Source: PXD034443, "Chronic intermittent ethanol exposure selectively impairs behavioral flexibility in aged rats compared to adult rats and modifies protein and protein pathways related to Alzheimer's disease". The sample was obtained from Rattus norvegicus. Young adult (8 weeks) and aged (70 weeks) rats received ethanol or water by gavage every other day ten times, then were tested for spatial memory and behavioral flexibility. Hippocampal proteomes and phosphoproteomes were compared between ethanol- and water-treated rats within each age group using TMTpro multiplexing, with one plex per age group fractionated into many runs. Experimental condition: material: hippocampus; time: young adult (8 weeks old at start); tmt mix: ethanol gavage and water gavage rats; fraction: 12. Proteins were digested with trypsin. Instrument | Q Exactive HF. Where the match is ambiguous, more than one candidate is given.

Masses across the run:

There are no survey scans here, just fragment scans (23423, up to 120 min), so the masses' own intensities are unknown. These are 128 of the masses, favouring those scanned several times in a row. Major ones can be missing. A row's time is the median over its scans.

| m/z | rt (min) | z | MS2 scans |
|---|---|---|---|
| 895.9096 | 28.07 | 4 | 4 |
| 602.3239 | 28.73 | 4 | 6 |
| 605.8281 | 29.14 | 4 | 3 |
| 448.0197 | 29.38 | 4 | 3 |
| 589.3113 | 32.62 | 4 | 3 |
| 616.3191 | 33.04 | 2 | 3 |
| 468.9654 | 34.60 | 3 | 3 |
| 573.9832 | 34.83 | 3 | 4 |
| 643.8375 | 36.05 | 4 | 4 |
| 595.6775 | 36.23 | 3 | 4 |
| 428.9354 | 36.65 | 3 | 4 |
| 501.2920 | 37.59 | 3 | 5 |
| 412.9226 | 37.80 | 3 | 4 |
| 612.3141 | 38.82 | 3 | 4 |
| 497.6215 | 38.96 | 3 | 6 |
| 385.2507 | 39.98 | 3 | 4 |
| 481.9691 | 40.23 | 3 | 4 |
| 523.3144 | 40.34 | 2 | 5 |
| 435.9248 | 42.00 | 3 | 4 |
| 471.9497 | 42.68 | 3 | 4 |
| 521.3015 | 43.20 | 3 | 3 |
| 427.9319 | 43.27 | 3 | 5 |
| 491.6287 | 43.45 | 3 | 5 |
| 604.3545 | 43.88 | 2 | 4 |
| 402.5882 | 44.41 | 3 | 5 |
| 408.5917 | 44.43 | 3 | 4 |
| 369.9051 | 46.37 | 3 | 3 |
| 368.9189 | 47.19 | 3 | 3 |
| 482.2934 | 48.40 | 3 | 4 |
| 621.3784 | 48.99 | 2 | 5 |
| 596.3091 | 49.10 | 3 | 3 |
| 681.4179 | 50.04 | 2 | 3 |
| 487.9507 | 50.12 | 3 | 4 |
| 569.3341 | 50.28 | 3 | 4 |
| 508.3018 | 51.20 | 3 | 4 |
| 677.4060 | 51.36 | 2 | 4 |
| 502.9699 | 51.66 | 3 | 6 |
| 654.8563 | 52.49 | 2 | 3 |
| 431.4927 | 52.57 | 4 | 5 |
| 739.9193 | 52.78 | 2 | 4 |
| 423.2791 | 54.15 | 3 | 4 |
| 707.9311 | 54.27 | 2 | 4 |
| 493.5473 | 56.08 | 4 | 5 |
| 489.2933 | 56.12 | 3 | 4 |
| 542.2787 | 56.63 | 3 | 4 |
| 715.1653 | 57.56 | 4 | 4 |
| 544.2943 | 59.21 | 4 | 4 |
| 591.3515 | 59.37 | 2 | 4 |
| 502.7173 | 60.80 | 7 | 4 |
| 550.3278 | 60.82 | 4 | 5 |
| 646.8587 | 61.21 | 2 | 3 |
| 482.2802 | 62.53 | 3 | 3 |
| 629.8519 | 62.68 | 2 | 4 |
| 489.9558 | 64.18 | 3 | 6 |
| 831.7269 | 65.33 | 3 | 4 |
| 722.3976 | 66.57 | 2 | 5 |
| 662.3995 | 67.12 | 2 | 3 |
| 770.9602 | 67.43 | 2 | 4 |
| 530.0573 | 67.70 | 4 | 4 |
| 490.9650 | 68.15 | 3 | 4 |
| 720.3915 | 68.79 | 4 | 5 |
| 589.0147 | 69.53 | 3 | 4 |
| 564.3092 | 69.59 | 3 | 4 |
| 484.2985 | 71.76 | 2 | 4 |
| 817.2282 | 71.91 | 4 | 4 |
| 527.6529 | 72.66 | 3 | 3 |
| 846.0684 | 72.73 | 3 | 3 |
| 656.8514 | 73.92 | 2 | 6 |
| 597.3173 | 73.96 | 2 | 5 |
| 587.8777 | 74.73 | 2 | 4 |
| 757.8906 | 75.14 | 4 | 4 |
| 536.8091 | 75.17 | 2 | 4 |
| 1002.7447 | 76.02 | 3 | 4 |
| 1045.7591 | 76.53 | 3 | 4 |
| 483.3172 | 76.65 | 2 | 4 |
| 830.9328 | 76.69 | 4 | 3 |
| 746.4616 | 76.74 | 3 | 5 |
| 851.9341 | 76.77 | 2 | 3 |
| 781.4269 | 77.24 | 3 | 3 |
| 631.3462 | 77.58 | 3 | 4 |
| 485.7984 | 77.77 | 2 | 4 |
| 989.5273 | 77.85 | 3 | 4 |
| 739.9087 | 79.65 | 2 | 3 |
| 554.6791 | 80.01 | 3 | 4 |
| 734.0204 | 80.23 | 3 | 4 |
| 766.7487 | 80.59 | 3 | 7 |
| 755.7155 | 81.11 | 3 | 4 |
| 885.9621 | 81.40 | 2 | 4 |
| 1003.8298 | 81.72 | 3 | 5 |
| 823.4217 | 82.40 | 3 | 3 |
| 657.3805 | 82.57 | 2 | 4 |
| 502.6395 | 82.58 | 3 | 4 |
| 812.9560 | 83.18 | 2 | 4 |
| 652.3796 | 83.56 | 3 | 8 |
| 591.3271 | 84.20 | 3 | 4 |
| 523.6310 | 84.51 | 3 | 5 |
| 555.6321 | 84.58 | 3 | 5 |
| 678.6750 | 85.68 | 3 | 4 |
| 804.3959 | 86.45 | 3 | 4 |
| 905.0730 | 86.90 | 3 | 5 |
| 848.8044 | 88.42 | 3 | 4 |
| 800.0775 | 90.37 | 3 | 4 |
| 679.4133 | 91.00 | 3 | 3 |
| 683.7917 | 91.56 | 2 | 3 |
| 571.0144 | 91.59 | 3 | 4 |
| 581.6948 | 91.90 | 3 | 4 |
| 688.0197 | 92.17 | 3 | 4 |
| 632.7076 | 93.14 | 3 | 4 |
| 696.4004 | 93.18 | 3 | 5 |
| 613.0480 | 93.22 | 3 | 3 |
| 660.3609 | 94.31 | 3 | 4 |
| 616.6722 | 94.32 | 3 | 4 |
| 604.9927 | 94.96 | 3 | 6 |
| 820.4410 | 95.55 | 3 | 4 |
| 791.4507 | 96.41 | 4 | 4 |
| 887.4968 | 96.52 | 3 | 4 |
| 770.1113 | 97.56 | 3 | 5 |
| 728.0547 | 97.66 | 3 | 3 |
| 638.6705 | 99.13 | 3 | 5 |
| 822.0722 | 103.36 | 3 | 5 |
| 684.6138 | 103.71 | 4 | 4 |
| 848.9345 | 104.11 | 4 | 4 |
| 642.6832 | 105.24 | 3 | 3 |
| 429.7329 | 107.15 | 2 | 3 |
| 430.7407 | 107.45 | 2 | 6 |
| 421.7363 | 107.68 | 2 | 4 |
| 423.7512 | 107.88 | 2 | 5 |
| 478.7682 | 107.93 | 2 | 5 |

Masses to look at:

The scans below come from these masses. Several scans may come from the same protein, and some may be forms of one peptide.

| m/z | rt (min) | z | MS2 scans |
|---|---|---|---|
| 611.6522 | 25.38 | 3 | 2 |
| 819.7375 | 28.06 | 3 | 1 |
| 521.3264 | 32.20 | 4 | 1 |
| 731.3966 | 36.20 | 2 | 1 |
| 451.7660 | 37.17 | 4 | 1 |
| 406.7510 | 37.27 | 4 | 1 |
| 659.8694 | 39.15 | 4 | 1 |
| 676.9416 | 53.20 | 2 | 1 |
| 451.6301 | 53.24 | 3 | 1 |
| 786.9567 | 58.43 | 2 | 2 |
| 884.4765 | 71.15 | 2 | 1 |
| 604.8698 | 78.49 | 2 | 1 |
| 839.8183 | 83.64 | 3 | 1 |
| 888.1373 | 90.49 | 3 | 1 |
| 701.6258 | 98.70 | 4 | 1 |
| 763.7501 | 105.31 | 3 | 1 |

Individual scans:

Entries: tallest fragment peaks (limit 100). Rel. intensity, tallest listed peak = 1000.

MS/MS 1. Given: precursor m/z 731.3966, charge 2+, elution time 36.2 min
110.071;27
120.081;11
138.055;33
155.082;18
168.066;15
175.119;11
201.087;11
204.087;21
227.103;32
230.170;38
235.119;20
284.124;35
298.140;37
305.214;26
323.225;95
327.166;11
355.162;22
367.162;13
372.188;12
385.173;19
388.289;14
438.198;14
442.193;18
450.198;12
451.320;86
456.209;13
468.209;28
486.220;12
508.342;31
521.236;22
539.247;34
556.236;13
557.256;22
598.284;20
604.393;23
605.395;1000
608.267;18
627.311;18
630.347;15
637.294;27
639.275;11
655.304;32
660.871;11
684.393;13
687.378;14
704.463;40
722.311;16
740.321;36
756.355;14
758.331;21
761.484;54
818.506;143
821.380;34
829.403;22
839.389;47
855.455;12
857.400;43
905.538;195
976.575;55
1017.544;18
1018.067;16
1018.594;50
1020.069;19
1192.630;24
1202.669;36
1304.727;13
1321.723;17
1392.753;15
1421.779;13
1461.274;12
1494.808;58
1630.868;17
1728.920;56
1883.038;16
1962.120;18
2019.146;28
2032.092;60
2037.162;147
Identified fragments: y1 451.32, y2 508.34, y3 605.40, y4 704.46, y5 761.48, y6 818.51, y7 905.54, y8 976.58, y10 1202.67, y11++ 630.35, b5 486.22, b6 557.26, b9 758.33, b10 857.40, b5-H2O 468.21, b6-H2O 539.25, b9-H2O 740.32, b10-H2O 839.39, a10 829.40, int GP 155.08, int EA 201.09, int PE 227.10, int GPE 284.12, int PEA 298.14, int GPEA 355.16, int TGPE 385.17, int PEASG 442.19, tag ion 305.21
Call: TTGPEASGGVPGK(tmtpro) - very high, 99%

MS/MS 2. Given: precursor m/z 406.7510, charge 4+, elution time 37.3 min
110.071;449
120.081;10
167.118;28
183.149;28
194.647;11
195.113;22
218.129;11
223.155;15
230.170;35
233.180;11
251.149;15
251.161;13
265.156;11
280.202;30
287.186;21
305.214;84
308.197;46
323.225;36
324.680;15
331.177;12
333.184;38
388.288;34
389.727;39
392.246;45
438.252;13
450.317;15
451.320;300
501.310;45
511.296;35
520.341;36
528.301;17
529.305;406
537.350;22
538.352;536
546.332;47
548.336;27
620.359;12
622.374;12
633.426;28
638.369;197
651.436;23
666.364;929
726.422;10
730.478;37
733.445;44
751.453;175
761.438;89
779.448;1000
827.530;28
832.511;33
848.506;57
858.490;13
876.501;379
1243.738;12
Identified fragments: y1 451.32, y2 538.35, y3 651.44, b1 392.25, b2 529.31, b2++ 265.16, b3 666.36, b4 779.45, b5 876.50, y2-H2O 520.34, y3-H2O 633.43, y4-H2O 730.48, y5-H2O 827.53, b2-H2O 511.30, b3-H2O++ 324.68, b4-H2O 761.44, b5-H2O 858.49, a2 501.31, a3 638.37, a4 751.45, a5 848.51, int PP-CO 167.12, int PP 195.11, int HL-CO 223.16, int HL 251.15, int LPP 308.20, imm H 110.07, tag ion 305.21
Call: (tmtpro)-SHHLPPLSK(tmtpro) - very high, 99%

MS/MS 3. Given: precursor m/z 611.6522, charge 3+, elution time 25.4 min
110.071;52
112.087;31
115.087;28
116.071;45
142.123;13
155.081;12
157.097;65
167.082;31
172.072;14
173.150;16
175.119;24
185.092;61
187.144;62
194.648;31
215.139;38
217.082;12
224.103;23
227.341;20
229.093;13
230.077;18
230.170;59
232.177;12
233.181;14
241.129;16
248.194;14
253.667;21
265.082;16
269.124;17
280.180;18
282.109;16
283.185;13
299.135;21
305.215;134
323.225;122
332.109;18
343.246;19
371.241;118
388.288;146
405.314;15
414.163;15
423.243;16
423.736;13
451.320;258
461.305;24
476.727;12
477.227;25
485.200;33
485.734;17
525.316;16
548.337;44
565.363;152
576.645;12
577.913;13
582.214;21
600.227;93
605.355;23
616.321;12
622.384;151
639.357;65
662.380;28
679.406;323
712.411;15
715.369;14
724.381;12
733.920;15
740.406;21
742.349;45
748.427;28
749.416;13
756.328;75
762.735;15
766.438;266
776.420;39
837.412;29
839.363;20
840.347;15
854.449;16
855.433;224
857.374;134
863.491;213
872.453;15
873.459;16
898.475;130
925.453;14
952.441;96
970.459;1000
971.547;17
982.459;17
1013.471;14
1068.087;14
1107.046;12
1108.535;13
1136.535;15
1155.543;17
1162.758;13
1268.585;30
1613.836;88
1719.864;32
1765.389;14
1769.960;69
Identified fragments: y1 451.32, y2 565.36, y2++ 283.19, y3 622.38, y4 679.41, y5 766.44, y6 863.49, y14 1719.86, b2 215.14, b3 371.24, b5 525.32, b6 639.36, b7 740.41, b8 855.43, b9 970.46, b9++ 485.73, b13 1268.59, y2-NH3 548.34, y3-NH3 605.36, y4-NH3 662.38, y5-H2O 748.43, y5-NH3 749.42, y6-H2O++ 423.24, y6-NH3++ 423.74, b9-H2O 952.44, b9-H2O++ 476.73, b11-H2O 1136.54, a2 187.14, a3 343.25, a7 712.41, int PG 155.08, int PS-CO 157.10, int PS-H2O 167.08, int GN 172.07, int PS 185.09, int TD 217.08, int GGN 229.09, int PGN 269.12, int PSGG 299.14, int TDD 332.11, int PGNTD 485.20, int PGNTDD 600.23, imm R-NH3 112.09, tag ion 305.22
Call: ITRPGNTDDPSGGNK(tmtpro) - very high, 99%

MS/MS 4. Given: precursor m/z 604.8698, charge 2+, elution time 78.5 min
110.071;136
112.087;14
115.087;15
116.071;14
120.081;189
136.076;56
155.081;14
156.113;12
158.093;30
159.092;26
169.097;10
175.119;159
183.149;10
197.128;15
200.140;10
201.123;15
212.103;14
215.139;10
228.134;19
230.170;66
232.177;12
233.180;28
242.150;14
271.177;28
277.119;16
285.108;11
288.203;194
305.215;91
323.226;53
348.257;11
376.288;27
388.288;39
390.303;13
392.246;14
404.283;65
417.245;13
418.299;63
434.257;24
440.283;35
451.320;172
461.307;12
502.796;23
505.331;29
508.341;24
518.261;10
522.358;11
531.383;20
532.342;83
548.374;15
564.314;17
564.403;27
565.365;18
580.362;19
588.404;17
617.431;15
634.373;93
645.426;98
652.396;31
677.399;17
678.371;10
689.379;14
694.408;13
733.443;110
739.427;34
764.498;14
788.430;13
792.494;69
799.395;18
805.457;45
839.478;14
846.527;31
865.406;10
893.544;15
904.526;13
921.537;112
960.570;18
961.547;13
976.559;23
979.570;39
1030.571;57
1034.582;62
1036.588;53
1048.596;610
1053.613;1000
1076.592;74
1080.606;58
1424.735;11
Identified fragments: y1 175.12, y2 288.20, y3 417.25, y4 564.31, y5 677.40, y6 805.46, b1 404.28, b2 532.34, b3 645.43, b4 792.49, b5 921.54, y1-NH3 158.09, y2-NH3 271.18, y6-NH3 788.43, a1 376.29, a3 617.43, a4 764.50, a5 893.54, int QLFE 518.26, imm R-NH3 112.09, imm F 120.08, tag ion 305.22
Call: (tmtpro)-VQLFEIR - very high, 99%

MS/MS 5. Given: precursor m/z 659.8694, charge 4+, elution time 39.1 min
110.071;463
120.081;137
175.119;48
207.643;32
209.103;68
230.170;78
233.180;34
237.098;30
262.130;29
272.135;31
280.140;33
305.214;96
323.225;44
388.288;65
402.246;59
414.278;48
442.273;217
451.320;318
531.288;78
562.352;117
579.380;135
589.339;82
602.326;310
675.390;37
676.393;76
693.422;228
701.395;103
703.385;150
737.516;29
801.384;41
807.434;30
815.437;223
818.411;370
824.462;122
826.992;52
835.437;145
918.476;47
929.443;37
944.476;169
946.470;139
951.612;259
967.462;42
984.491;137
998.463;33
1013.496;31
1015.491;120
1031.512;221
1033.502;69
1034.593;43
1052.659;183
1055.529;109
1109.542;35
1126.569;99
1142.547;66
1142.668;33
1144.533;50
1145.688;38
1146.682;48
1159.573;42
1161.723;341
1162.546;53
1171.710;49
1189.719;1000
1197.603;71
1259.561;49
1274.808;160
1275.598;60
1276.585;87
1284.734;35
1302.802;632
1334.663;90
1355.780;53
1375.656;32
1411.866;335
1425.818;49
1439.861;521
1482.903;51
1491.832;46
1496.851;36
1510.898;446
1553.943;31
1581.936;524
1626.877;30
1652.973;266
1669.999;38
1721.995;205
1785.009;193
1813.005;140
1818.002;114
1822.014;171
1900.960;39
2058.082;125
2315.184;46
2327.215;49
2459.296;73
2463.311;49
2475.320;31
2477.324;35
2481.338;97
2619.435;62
Identified fragments: y1 451.32, y2 579.38, y3 693.42, y4 824.46, y5 984.49, y6 1055.53, y7 1126.57, y8 1197.60, y9 1334.66, b1 737.52, b3 951.61, b4 1052.66, b5 1189.72, b6 1302.80, b7 1439.86, b8 1510.90, b9 1581.94, b10 1652.97, b10++ 826.99, b11 1813.01, b13 2058.08, y2-NH3 562.35, y3-NH3 676.39, y4-NH3 807.43, y5-NH3 967.46, y7-NH3 1109.54, b5-H2O 1171.71, a5 1161.72, a6 1274.81, a7 1411.87, a8 1482.90, a9 1553.94, a11 1785.01, int HA 209.10, int HAA 280.14, imm H 110.07, tag ion 305.21
Call: (tmtpro)-K(tmtpro)VDTHIHAAAC(cam)MNQK(tmtpro) - very high, 99%
Probably co-isolated: (tmtpro)-HFNDQSENVAEINR, 3+, precursor 659.66. Ions: y1 175.12, y3 402.25, y4 531.29, b2 589.34, y5 602.33, y6 701.40, b3 703.39, y7 815.44, b4 818.41, y8 944.48, b5 946.47, y9 1031.51, b6 1033.50, y10 1159.57, b7 1162.55, b8 1276.59, b9 1375.66

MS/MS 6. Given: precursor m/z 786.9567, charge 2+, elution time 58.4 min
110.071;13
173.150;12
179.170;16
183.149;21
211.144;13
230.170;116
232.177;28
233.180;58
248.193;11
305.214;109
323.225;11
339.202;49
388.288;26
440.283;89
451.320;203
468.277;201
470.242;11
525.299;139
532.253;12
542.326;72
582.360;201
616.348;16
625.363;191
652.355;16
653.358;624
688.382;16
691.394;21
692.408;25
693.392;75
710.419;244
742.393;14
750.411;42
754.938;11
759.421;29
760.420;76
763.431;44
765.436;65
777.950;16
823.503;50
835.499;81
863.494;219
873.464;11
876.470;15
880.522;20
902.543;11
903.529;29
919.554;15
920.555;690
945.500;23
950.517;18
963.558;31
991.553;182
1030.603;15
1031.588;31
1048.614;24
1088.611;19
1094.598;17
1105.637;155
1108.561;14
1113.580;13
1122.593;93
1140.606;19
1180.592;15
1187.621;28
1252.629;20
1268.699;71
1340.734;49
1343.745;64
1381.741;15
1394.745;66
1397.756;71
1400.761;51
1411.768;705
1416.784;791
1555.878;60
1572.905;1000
Identified fragments: y1 451.32, y2 582.36, y3 710.42, y4 823.50, y5 920.56, y6 1048.61, y7 1105.64, b1 468.28, b2 525.30, b3 653.36, b4 750.41, b5 863.49, b6 991.55, b7 1122.59, y3-H2O 692.41, y3-NH3 693.39, y5-NH3 903.53, y6-NH3 1031.59, y7-NH3 1088.61, a1 440.28, a3 625.36, a5 835.50, a6 963.56, a7 1094.60, precursor-H2O++ 777.95, precursor 1572.91, int PI-CO 183.15, int PI 211.14, int QPI 339.20, int PIQM 470.24, tag ion 305.21
Call: (tmtpro)-YGQPIQMK(tmtpro) - very high, 99%

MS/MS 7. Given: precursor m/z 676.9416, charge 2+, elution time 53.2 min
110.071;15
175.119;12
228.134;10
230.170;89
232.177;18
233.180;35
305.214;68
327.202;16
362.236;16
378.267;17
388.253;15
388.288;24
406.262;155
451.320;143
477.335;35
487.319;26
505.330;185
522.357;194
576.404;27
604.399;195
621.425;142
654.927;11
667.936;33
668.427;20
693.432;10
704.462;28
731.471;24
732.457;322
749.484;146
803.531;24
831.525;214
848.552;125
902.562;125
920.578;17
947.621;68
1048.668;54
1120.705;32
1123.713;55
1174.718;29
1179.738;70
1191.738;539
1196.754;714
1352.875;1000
Identified fragments: y1 451.32, y2 522.36, y3 621.43, y4 749.48, y5 848.55, y6 947.62, b1 406.26, b2 505.33, b3 604.40, b4 732.46, b5 831.53, b6 902.56, y4-H2O 731.47, b2-H2O 487.32, a1 378.27, a2 477.34, a3 576.40, a4 704.46, a5 803.53, precursor-H2O++ 667.94, precursor-NH3++ 668.43, precursor 1352.88, int VQ 228.13, int VVQ 327.20, tag ion 305.21
Call: (tmtpro)-TVVQVAK(tmtpro) - very high, 99%

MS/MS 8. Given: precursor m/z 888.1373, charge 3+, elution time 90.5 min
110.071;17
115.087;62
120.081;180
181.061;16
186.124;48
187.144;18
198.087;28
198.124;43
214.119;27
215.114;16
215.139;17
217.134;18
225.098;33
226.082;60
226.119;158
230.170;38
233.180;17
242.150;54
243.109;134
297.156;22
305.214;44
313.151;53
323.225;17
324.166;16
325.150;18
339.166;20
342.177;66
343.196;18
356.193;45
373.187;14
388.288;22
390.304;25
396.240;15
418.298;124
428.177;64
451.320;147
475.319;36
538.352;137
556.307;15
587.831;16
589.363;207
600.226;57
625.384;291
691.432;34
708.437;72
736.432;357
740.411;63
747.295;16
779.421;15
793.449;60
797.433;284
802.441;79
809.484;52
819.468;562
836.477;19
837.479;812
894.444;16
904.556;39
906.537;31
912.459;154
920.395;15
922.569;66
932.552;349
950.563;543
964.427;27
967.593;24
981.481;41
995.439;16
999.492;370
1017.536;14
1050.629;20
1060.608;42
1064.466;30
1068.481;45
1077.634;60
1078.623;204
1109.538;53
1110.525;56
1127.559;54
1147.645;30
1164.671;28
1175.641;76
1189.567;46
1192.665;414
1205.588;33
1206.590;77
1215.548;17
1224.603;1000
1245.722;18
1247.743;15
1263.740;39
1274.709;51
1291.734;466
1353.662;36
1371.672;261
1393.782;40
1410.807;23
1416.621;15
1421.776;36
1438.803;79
Identified fragments: y1 451.32, y2 538.35, y3 625.38, y4 740.41, y5 797.43, y6 912.46, y7 999.49, y8 1127.56, y9 1224.60, y10 1371.67, b1 418.30, b2 475.32, b3 589.36, b4 736.43, b5 837.48, b6 950.56, b7 1078.62, b8 1192.67, b9 1291.73, b10 1438.80, y5-H2O 779.42, y6-H2O 894.44, y7-H2O 981.48, y8-H2O 1109.54, y8-NH3 1110.53, y9-H2O 1206.59, y10-H2O 1353.66, b5-H2O 819.47, b6-H2O 932.55, b7-H2O 1060.61, b8-NH3 1175.64, b9-NH3 1274.71, b10-NH3 1421.78, a1 390.30, a4 708.44, a5 809.48, a6 922.57, a7 1050.63, a8 1164.67, a9 1263.74, a10 1410.81, int NV-CO 186.12, int TI-CO 187.14, int PQ-CO 198.12, int NV 214.12, int QN-CO 215.11, int TI 215.14, int PQ 226.12, int IQ 242.15, int QN 243.11, int PQS 313.15, int QNV 342.18, int TIQ 343.20, int IQN 356.19, int FPQ 373.19, int PQSD 428.18, int PQSDGD 600.23, imm F 120.08, tag ion 305.21
Call: (tmtpro)-IGNFTIQNVFPQSDGDSSK(tmtpro) - very high, 99%

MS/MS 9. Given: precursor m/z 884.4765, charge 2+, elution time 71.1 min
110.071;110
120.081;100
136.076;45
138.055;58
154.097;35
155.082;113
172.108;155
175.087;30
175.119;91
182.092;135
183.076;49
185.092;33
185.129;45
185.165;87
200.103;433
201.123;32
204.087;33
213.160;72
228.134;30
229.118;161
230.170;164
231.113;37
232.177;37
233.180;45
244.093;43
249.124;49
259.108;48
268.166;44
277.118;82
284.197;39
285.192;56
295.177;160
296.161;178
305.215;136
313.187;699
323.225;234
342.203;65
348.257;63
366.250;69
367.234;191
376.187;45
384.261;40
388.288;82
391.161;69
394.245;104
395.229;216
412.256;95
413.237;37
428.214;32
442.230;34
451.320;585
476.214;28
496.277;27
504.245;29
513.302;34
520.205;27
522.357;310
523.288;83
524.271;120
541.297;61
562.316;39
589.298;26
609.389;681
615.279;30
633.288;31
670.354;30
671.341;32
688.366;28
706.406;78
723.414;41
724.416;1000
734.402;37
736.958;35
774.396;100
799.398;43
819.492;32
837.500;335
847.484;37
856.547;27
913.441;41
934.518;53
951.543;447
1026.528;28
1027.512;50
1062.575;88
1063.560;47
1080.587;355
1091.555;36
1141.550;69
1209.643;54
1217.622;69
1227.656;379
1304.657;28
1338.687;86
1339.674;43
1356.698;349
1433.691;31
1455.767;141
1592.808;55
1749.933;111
Identified fragments: y1 451.32, y2 522.36, y3 609.39, y4 724.42, y5 837.50, y6 951.54, y7 1080.59, y8 1227.66, y9 1356.70, y10 1455.77, b2 200.10, b3 313.19, b4 412.26, b5 541.30, b6 688.37, y4-H2O 706.41, y5-H2O 819.49, y6-NH3 934.52, y7-H2O 1062.58, y7-NH3 1063.56, y8-H2O 1209.64, y9-H2O 1338.69, y9-NH3 1339.67, b2-H2O 182.09, b2-NH3 183.08, b3-H2O 295.18, b3-NH3 296.16, b4-H2O 394.25, b4-NH3 395.23, b5-H2O 523.29, b5-NH3 524.27, b6-H2O 670.35, b6-NH3 671.34, b7-H2O 799.40, b8-H2O 913.44, b9-H2O 1026.53, b9-NH3 1027.51, b10-H2O 1141.55, a2 172.11, a3 285.19, a4 384.26, a5 513.30, int AL 185.13, int LV-CO 185.17, int VE-CO 201.12, int LV 213.16, int NI 228.13, int VE 229.12, int EN 244.09, int EF-CO 249.12, int EF-H2O 259.11, int EF 277.12, int ALV 284.20, int LVE 342.20, int VEF 376.19, int FEN 391.16, int ALVE 413.24, int FENI 504.25, int EFEN 520.21, imm F 120.08, tag ion 305.22
Call: QALVEFENIDSAK(tmtpro) - very high, 99%

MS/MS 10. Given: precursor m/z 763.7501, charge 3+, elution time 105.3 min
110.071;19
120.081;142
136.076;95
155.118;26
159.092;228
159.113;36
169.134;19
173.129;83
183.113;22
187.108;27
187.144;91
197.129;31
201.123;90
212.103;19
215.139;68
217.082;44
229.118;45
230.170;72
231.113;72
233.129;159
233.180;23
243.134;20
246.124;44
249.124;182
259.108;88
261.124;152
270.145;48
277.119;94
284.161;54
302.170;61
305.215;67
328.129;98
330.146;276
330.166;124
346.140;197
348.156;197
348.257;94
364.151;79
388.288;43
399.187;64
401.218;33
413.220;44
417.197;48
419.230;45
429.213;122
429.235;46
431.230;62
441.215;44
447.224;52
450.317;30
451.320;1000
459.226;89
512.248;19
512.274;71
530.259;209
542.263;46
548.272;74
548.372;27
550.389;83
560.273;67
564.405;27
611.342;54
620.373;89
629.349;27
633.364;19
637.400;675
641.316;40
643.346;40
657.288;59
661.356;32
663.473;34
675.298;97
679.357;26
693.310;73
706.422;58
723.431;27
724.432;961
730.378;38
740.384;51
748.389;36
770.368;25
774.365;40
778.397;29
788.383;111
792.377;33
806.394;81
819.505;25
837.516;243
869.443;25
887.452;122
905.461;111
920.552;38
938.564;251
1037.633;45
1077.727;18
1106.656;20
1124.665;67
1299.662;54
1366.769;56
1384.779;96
Identified fragments: y1 451.32, y2 637.40, y3 724.43, y4 837.52, y5 938.56, y6 1037.63, y7 1124.67, y9 1384.78, b2 277.12, b3 364.15, b6 693.31, b7 806.39, b8 905.46, y2-NH3 620.37, y3-H2O 706.42, y4-H2O 819.51, y5-H2O 920.55, y7-H2O 1106.66, y9-H2O 1366.77, b2-H2O 259.11, b3-H2O 346.14, b4-H2O 459.23, b5-H2O 560.27, b6-H2O 675.30, b7-H2O 788.38, b8-H2O 887.45, a2 249.12, a7 778.40, int SV-CO 159.11, int VP-CO 169.13, int SI-CO 173.13, int SI-H2O 183.11, int SV 187.11, int IT-CO 187.14, int VP 197.13, int SI 201.12, int IT 215.14, int TD 217.08, int DL 229.12, int PY-CO 233.13, int PY 261.12, int SIT-H2O 284.16, int SIT 302.17, int PYS-H2O 330.15, int ITD 330.17, int PYS 348.16, int SITD 417.20, int TDLV 429.24, int VPYS 447.22, int PYSVT 548.27, int PYSVTL 661.36, imm F 120.08, imm Y 136.08, imm W 159.09, tag ion 305.22
Call: EFSITDLVPYSVTLSWK(tmtpro) - very high, 99%

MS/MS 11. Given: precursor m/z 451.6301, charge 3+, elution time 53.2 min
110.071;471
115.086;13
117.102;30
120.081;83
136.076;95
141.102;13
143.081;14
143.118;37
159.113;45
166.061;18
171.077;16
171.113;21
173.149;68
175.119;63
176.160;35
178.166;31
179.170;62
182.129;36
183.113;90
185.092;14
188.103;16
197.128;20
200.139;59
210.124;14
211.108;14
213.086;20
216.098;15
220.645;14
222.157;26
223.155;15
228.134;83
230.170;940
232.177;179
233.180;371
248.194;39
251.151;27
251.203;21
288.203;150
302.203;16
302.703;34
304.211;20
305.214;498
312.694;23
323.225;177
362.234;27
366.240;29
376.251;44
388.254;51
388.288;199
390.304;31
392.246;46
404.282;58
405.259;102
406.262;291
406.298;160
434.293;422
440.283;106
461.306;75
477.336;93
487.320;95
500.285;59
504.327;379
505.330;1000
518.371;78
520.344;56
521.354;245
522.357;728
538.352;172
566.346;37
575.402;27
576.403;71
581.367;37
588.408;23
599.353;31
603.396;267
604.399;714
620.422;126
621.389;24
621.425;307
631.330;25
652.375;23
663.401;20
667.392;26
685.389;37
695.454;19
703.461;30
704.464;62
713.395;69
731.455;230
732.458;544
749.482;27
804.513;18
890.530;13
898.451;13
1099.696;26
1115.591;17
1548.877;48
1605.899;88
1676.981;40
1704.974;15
The same neutral mass as scan 7, at another charge and at about the same time. The peaks in common include scan 7's b1, b2, b3, b4, y2, y3 and y4.
Identified fragments: y2 522.36, y3 621.43, y4 749.48, b1 406.26, b2 505.33, b3 604.40, b4 732.46, y1-NH3 434.29, y3-NH3++ 302.70, b2-H2O 487.32, a2 477.34, a3 576.40, a4 704.46, tag ion 305.21
Call: (tmtpro)-TVVQVAK(tmtpro) - high, 95%

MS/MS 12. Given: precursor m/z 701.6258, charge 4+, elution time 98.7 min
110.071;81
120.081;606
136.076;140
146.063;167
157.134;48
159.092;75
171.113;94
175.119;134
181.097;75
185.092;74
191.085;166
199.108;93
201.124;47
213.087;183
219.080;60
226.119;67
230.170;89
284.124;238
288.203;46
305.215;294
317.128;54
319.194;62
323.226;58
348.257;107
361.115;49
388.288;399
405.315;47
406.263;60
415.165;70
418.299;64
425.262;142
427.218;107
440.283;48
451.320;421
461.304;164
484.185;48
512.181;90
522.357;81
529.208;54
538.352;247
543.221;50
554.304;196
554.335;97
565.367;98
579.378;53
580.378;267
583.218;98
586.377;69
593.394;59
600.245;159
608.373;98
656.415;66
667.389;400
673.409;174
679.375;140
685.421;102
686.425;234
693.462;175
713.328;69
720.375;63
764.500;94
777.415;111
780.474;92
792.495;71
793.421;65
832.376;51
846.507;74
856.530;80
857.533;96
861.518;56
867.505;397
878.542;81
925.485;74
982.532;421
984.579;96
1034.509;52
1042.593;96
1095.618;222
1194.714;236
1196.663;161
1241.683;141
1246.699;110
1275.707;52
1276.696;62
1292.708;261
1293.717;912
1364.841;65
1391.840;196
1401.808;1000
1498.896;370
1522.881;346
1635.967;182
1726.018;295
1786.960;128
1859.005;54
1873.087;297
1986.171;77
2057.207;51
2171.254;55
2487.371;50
Identified fragments: no assignments
Call: no reliable match

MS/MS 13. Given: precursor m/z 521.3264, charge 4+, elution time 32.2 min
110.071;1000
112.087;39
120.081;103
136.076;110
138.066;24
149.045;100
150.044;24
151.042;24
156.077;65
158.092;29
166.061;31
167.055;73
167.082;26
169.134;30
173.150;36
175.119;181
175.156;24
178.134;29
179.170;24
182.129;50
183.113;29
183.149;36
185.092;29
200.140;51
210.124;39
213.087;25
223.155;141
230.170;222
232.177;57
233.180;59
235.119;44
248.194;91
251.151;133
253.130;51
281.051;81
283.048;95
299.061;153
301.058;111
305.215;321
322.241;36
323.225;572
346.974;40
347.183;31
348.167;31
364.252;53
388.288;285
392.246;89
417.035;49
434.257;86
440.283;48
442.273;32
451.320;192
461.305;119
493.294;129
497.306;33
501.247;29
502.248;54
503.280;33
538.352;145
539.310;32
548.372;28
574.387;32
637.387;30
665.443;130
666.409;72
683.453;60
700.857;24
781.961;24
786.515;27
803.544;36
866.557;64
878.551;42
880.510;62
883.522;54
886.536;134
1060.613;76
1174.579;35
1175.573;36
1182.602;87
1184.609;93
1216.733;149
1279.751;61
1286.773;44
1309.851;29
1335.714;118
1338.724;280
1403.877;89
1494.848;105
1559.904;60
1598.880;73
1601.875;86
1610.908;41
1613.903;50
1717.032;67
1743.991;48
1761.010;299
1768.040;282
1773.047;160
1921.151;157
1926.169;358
Identified fragments: y1 175.12, y4 803.54, y8 1216.73, b1 434.26, b2 866.56, b6 1279.75, y1-NH3 158.09, y4-NH3 786.52, imm R-NH3 112.09, tag ion 305.22
Call: (tmtpro)-EK(tmtpro)PSTQPVK(tmtpro)R - high, 90%

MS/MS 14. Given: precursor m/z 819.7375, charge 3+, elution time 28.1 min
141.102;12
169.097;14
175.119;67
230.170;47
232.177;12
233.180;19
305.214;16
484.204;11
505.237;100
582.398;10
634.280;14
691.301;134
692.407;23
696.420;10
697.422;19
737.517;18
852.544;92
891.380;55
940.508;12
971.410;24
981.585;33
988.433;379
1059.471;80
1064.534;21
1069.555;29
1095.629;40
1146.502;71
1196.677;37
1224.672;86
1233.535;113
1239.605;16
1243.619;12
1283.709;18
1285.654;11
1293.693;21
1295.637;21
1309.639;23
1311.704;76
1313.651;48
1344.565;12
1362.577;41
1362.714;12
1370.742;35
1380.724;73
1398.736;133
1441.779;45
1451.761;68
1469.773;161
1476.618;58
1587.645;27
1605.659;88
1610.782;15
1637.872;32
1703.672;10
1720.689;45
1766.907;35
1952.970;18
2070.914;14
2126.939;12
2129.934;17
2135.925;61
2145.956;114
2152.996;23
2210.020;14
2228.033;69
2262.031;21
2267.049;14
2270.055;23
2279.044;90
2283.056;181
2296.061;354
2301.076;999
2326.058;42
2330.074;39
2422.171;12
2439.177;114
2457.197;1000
Identified fragments: y1 175.12, y5 505.24, y6 634.28, y7 691.30, y9 891.38, y10 988.43, y11 1059.47, y12 1146.50, y13 1233.54, y14 1362.58, y15 1476.62, y16 1605.66, y17 1720.69, b1 737.52, b2 852.54, b3 981.59, b4 1095.63, b5 1224.67, b6 1311.70, b7 1398.74, b8 1469.77, b10 1637.87, b11 1766.91, b13 1952.97, y10-NH3 971.41, y14-H2O 1344.57, y16-H2O 1587.65, y17-NH3 1703.67, b6-H2O 1293.69, b7-H2O 1380.72, b8-H2O 1451.76, a5 1196.68, a6 1283.71, a7 1370.74, a8 1441.78, precursor 2457.20, int AP-CO 141.10, int AP 169.10, int PAEGE 484.20, tag ion 305.21
Call: (tmtpro)-K(tmtpro)DENESSAPAEGEGGSER - very high, 99%

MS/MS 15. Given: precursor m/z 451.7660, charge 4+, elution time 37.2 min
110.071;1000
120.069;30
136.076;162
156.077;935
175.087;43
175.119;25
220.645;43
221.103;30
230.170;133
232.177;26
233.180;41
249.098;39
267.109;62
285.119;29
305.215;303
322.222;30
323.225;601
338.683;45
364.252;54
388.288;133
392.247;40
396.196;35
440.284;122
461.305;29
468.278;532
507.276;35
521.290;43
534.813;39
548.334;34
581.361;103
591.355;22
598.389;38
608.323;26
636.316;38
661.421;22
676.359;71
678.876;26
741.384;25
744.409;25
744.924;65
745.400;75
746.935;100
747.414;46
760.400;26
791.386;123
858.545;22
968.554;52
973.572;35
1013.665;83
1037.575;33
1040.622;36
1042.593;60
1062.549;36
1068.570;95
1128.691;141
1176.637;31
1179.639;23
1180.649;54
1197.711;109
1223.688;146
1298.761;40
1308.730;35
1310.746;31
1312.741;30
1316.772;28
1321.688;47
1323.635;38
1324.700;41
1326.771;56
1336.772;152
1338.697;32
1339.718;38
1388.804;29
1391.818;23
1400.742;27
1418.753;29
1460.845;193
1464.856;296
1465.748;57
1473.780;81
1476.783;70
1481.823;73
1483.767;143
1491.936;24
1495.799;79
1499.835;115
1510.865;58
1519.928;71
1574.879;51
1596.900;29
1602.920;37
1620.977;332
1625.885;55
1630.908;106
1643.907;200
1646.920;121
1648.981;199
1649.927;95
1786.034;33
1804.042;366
Identified fragments: y1 175.12, y3 468.28, y5 1013.67, y6 1128.69, b4 676.36, b5 791.39, b7 1336.77, b8++ 746.94, precursor 1804.04, int DIK(tmtpro) 661.42, imm H 110.07, tag ion 305.22
Call: (tmtpro)-NGAEDIK(tmtpro)RHR - high, 95%

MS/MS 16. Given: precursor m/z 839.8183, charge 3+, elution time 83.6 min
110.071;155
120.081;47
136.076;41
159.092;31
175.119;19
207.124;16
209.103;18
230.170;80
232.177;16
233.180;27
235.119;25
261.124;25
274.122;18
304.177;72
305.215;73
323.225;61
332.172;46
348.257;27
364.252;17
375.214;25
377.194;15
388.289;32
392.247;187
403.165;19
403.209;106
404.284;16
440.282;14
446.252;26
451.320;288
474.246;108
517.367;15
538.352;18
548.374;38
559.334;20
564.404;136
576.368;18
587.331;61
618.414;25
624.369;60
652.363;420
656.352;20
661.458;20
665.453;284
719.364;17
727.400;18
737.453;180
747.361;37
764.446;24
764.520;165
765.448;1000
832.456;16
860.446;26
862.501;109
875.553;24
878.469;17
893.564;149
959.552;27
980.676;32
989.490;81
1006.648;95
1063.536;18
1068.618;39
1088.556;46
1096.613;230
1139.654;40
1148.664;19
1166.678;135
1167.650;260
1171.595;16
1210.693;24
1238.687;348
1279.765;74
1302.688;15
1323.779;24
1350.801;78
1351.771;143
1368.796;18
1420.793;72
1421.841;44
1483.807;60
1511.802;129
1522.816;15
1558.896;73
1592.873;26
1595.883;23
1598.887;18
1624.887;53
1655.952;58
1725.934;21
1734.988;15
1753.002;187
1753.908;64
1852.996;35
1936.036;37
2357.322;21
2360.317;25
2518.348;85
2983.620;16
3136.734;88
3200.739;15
Identified fragments: y1 451.32, y2 564.40, y3 665.45, y4 764.52, y5 893.56, y6 1006.65, y7 1166.68, y8 1279.77, y9 1350.80, y10 1421.84, y11 1558.90, y12 1655.95, y13 1753.00, b1 392.25, b3 652.36, b4 765.45, b5 862.50, b6 959.55, b7 1096.61, b8 1167.65, b9 1238.69, b10 1351.77, b11 1511.80, b12 1624.89, b14 1853.00, y5-H2O 875.55, y7-H2O 1148.66, y13-H2O 1734.99, b15-H2O 1936.04, a1 364.25, a3 624.37, a4 737.45, a7 1068.62, a8 1139.65, a9 1210.69, a10 1323.78, a11 1483.81, int PH-CO 207.12, int HA 209.10, int PH 235.12, int PY 261.12, int LC(cam) 274.12, int PPH 332.17, int PHAA 377.19, int C(cam)LE 403.17, int PPHA 403.21, int PPHAA 474.25, int PPHAAL 587.33, imm H 110.07, imm Y 136.08, tag ion 305.22
Call: (tmtpro)-SPYIPPHAALC(cam)LEVTLK(tmtpro) - very high, 99%

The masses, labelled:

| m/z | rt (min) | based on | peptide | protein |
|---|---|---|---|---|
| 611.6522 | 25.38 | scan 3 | ITRPGNTDDPSGGNK(tmtpro) | Hnrnpll |
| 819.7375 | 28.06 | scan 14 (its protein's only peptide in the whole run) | (tmtpro)-K(tmtpro)DENESSAPAEGEGGSER | Terf2 (rests on one peptide) |
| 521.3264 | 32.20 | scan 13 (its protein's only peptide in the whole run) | (tmtpro)-EK(tmtpro)PSTQPVK(tmtpro)R | Dmd (rests on one peptide) |
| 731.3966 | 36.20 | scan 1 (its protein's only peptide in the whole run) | TTGPEASGGVPGK(tmtpro) | Cpne5 (rests on one peptide) |
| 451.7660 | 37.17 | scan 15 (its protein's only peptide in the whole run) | (tmtpro)-NGAEDIK(tmtpro)RHR | Prkx (rests on one peptide) |
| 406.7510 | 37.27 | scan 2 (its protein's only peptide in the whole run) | (tmtpro)-SHHLPPLSK(tmtpro) | Ociad2 (rests on one peptide) |
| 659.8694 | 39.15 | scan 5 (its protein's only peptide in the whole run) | (tmtpro)-K(tmtpro)VDTHIHAAAC(cam)MNQK(tmtpro) | Ampd1 (or a close relative) (rests on one peptide) |
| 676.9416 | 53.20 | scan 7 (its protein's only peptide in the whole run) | (tmtpro)-TVVQVAK(tmtpro) | Chid1 (rests on one peptide) |
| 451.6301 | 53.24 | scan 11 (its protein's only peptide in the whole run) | (tmtpro)-TVVQVAK(tmtpro) | Chid1 (rests on one peptide) |
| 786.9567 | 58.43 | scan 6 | (tmtpro)-YGQPIQMK(tmtpro) | Hspa4l |
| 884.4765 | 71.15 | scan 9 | QALVEFENIDSAK(tmtpro) | Hnrnpll |
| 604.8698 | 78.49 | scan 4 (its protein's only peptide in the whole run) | (tmtpro)-VQLFEIR | Arrdc1 (rests on one peptide) |
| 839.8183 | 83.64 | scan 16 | (tmtpro)-SPYIPPHAALC(cam)LEVTLK(tmtpro) | Fkbp8 |
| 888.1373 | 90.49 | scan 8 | (tmtpro)-IGNFTIQNVFPQSDGDSSK(tmtpro) | Hspa4l |
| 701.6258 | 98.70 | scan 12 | unlabelled | - |
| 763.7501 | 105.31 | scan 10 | EFSITDLVPYSVTLSWK(tmtpro) | Hspa4l |

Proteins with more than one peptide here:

- Scans 3 and 9: 2 peptides of Heterogeneous nuclear ribonucleoprotein L-like (Hnrnpll, A0ABK0M262). These scans cover residues 162-174 and 202-216 of its 591 residues.
- Scans 6, 8 and 10: 3 peptides of Heat shock 70 kDa protein 4L (Hspa4l, F7F2F3). These scans cover residues 570-586, 638-656 and 863-870 of its 1017 residues.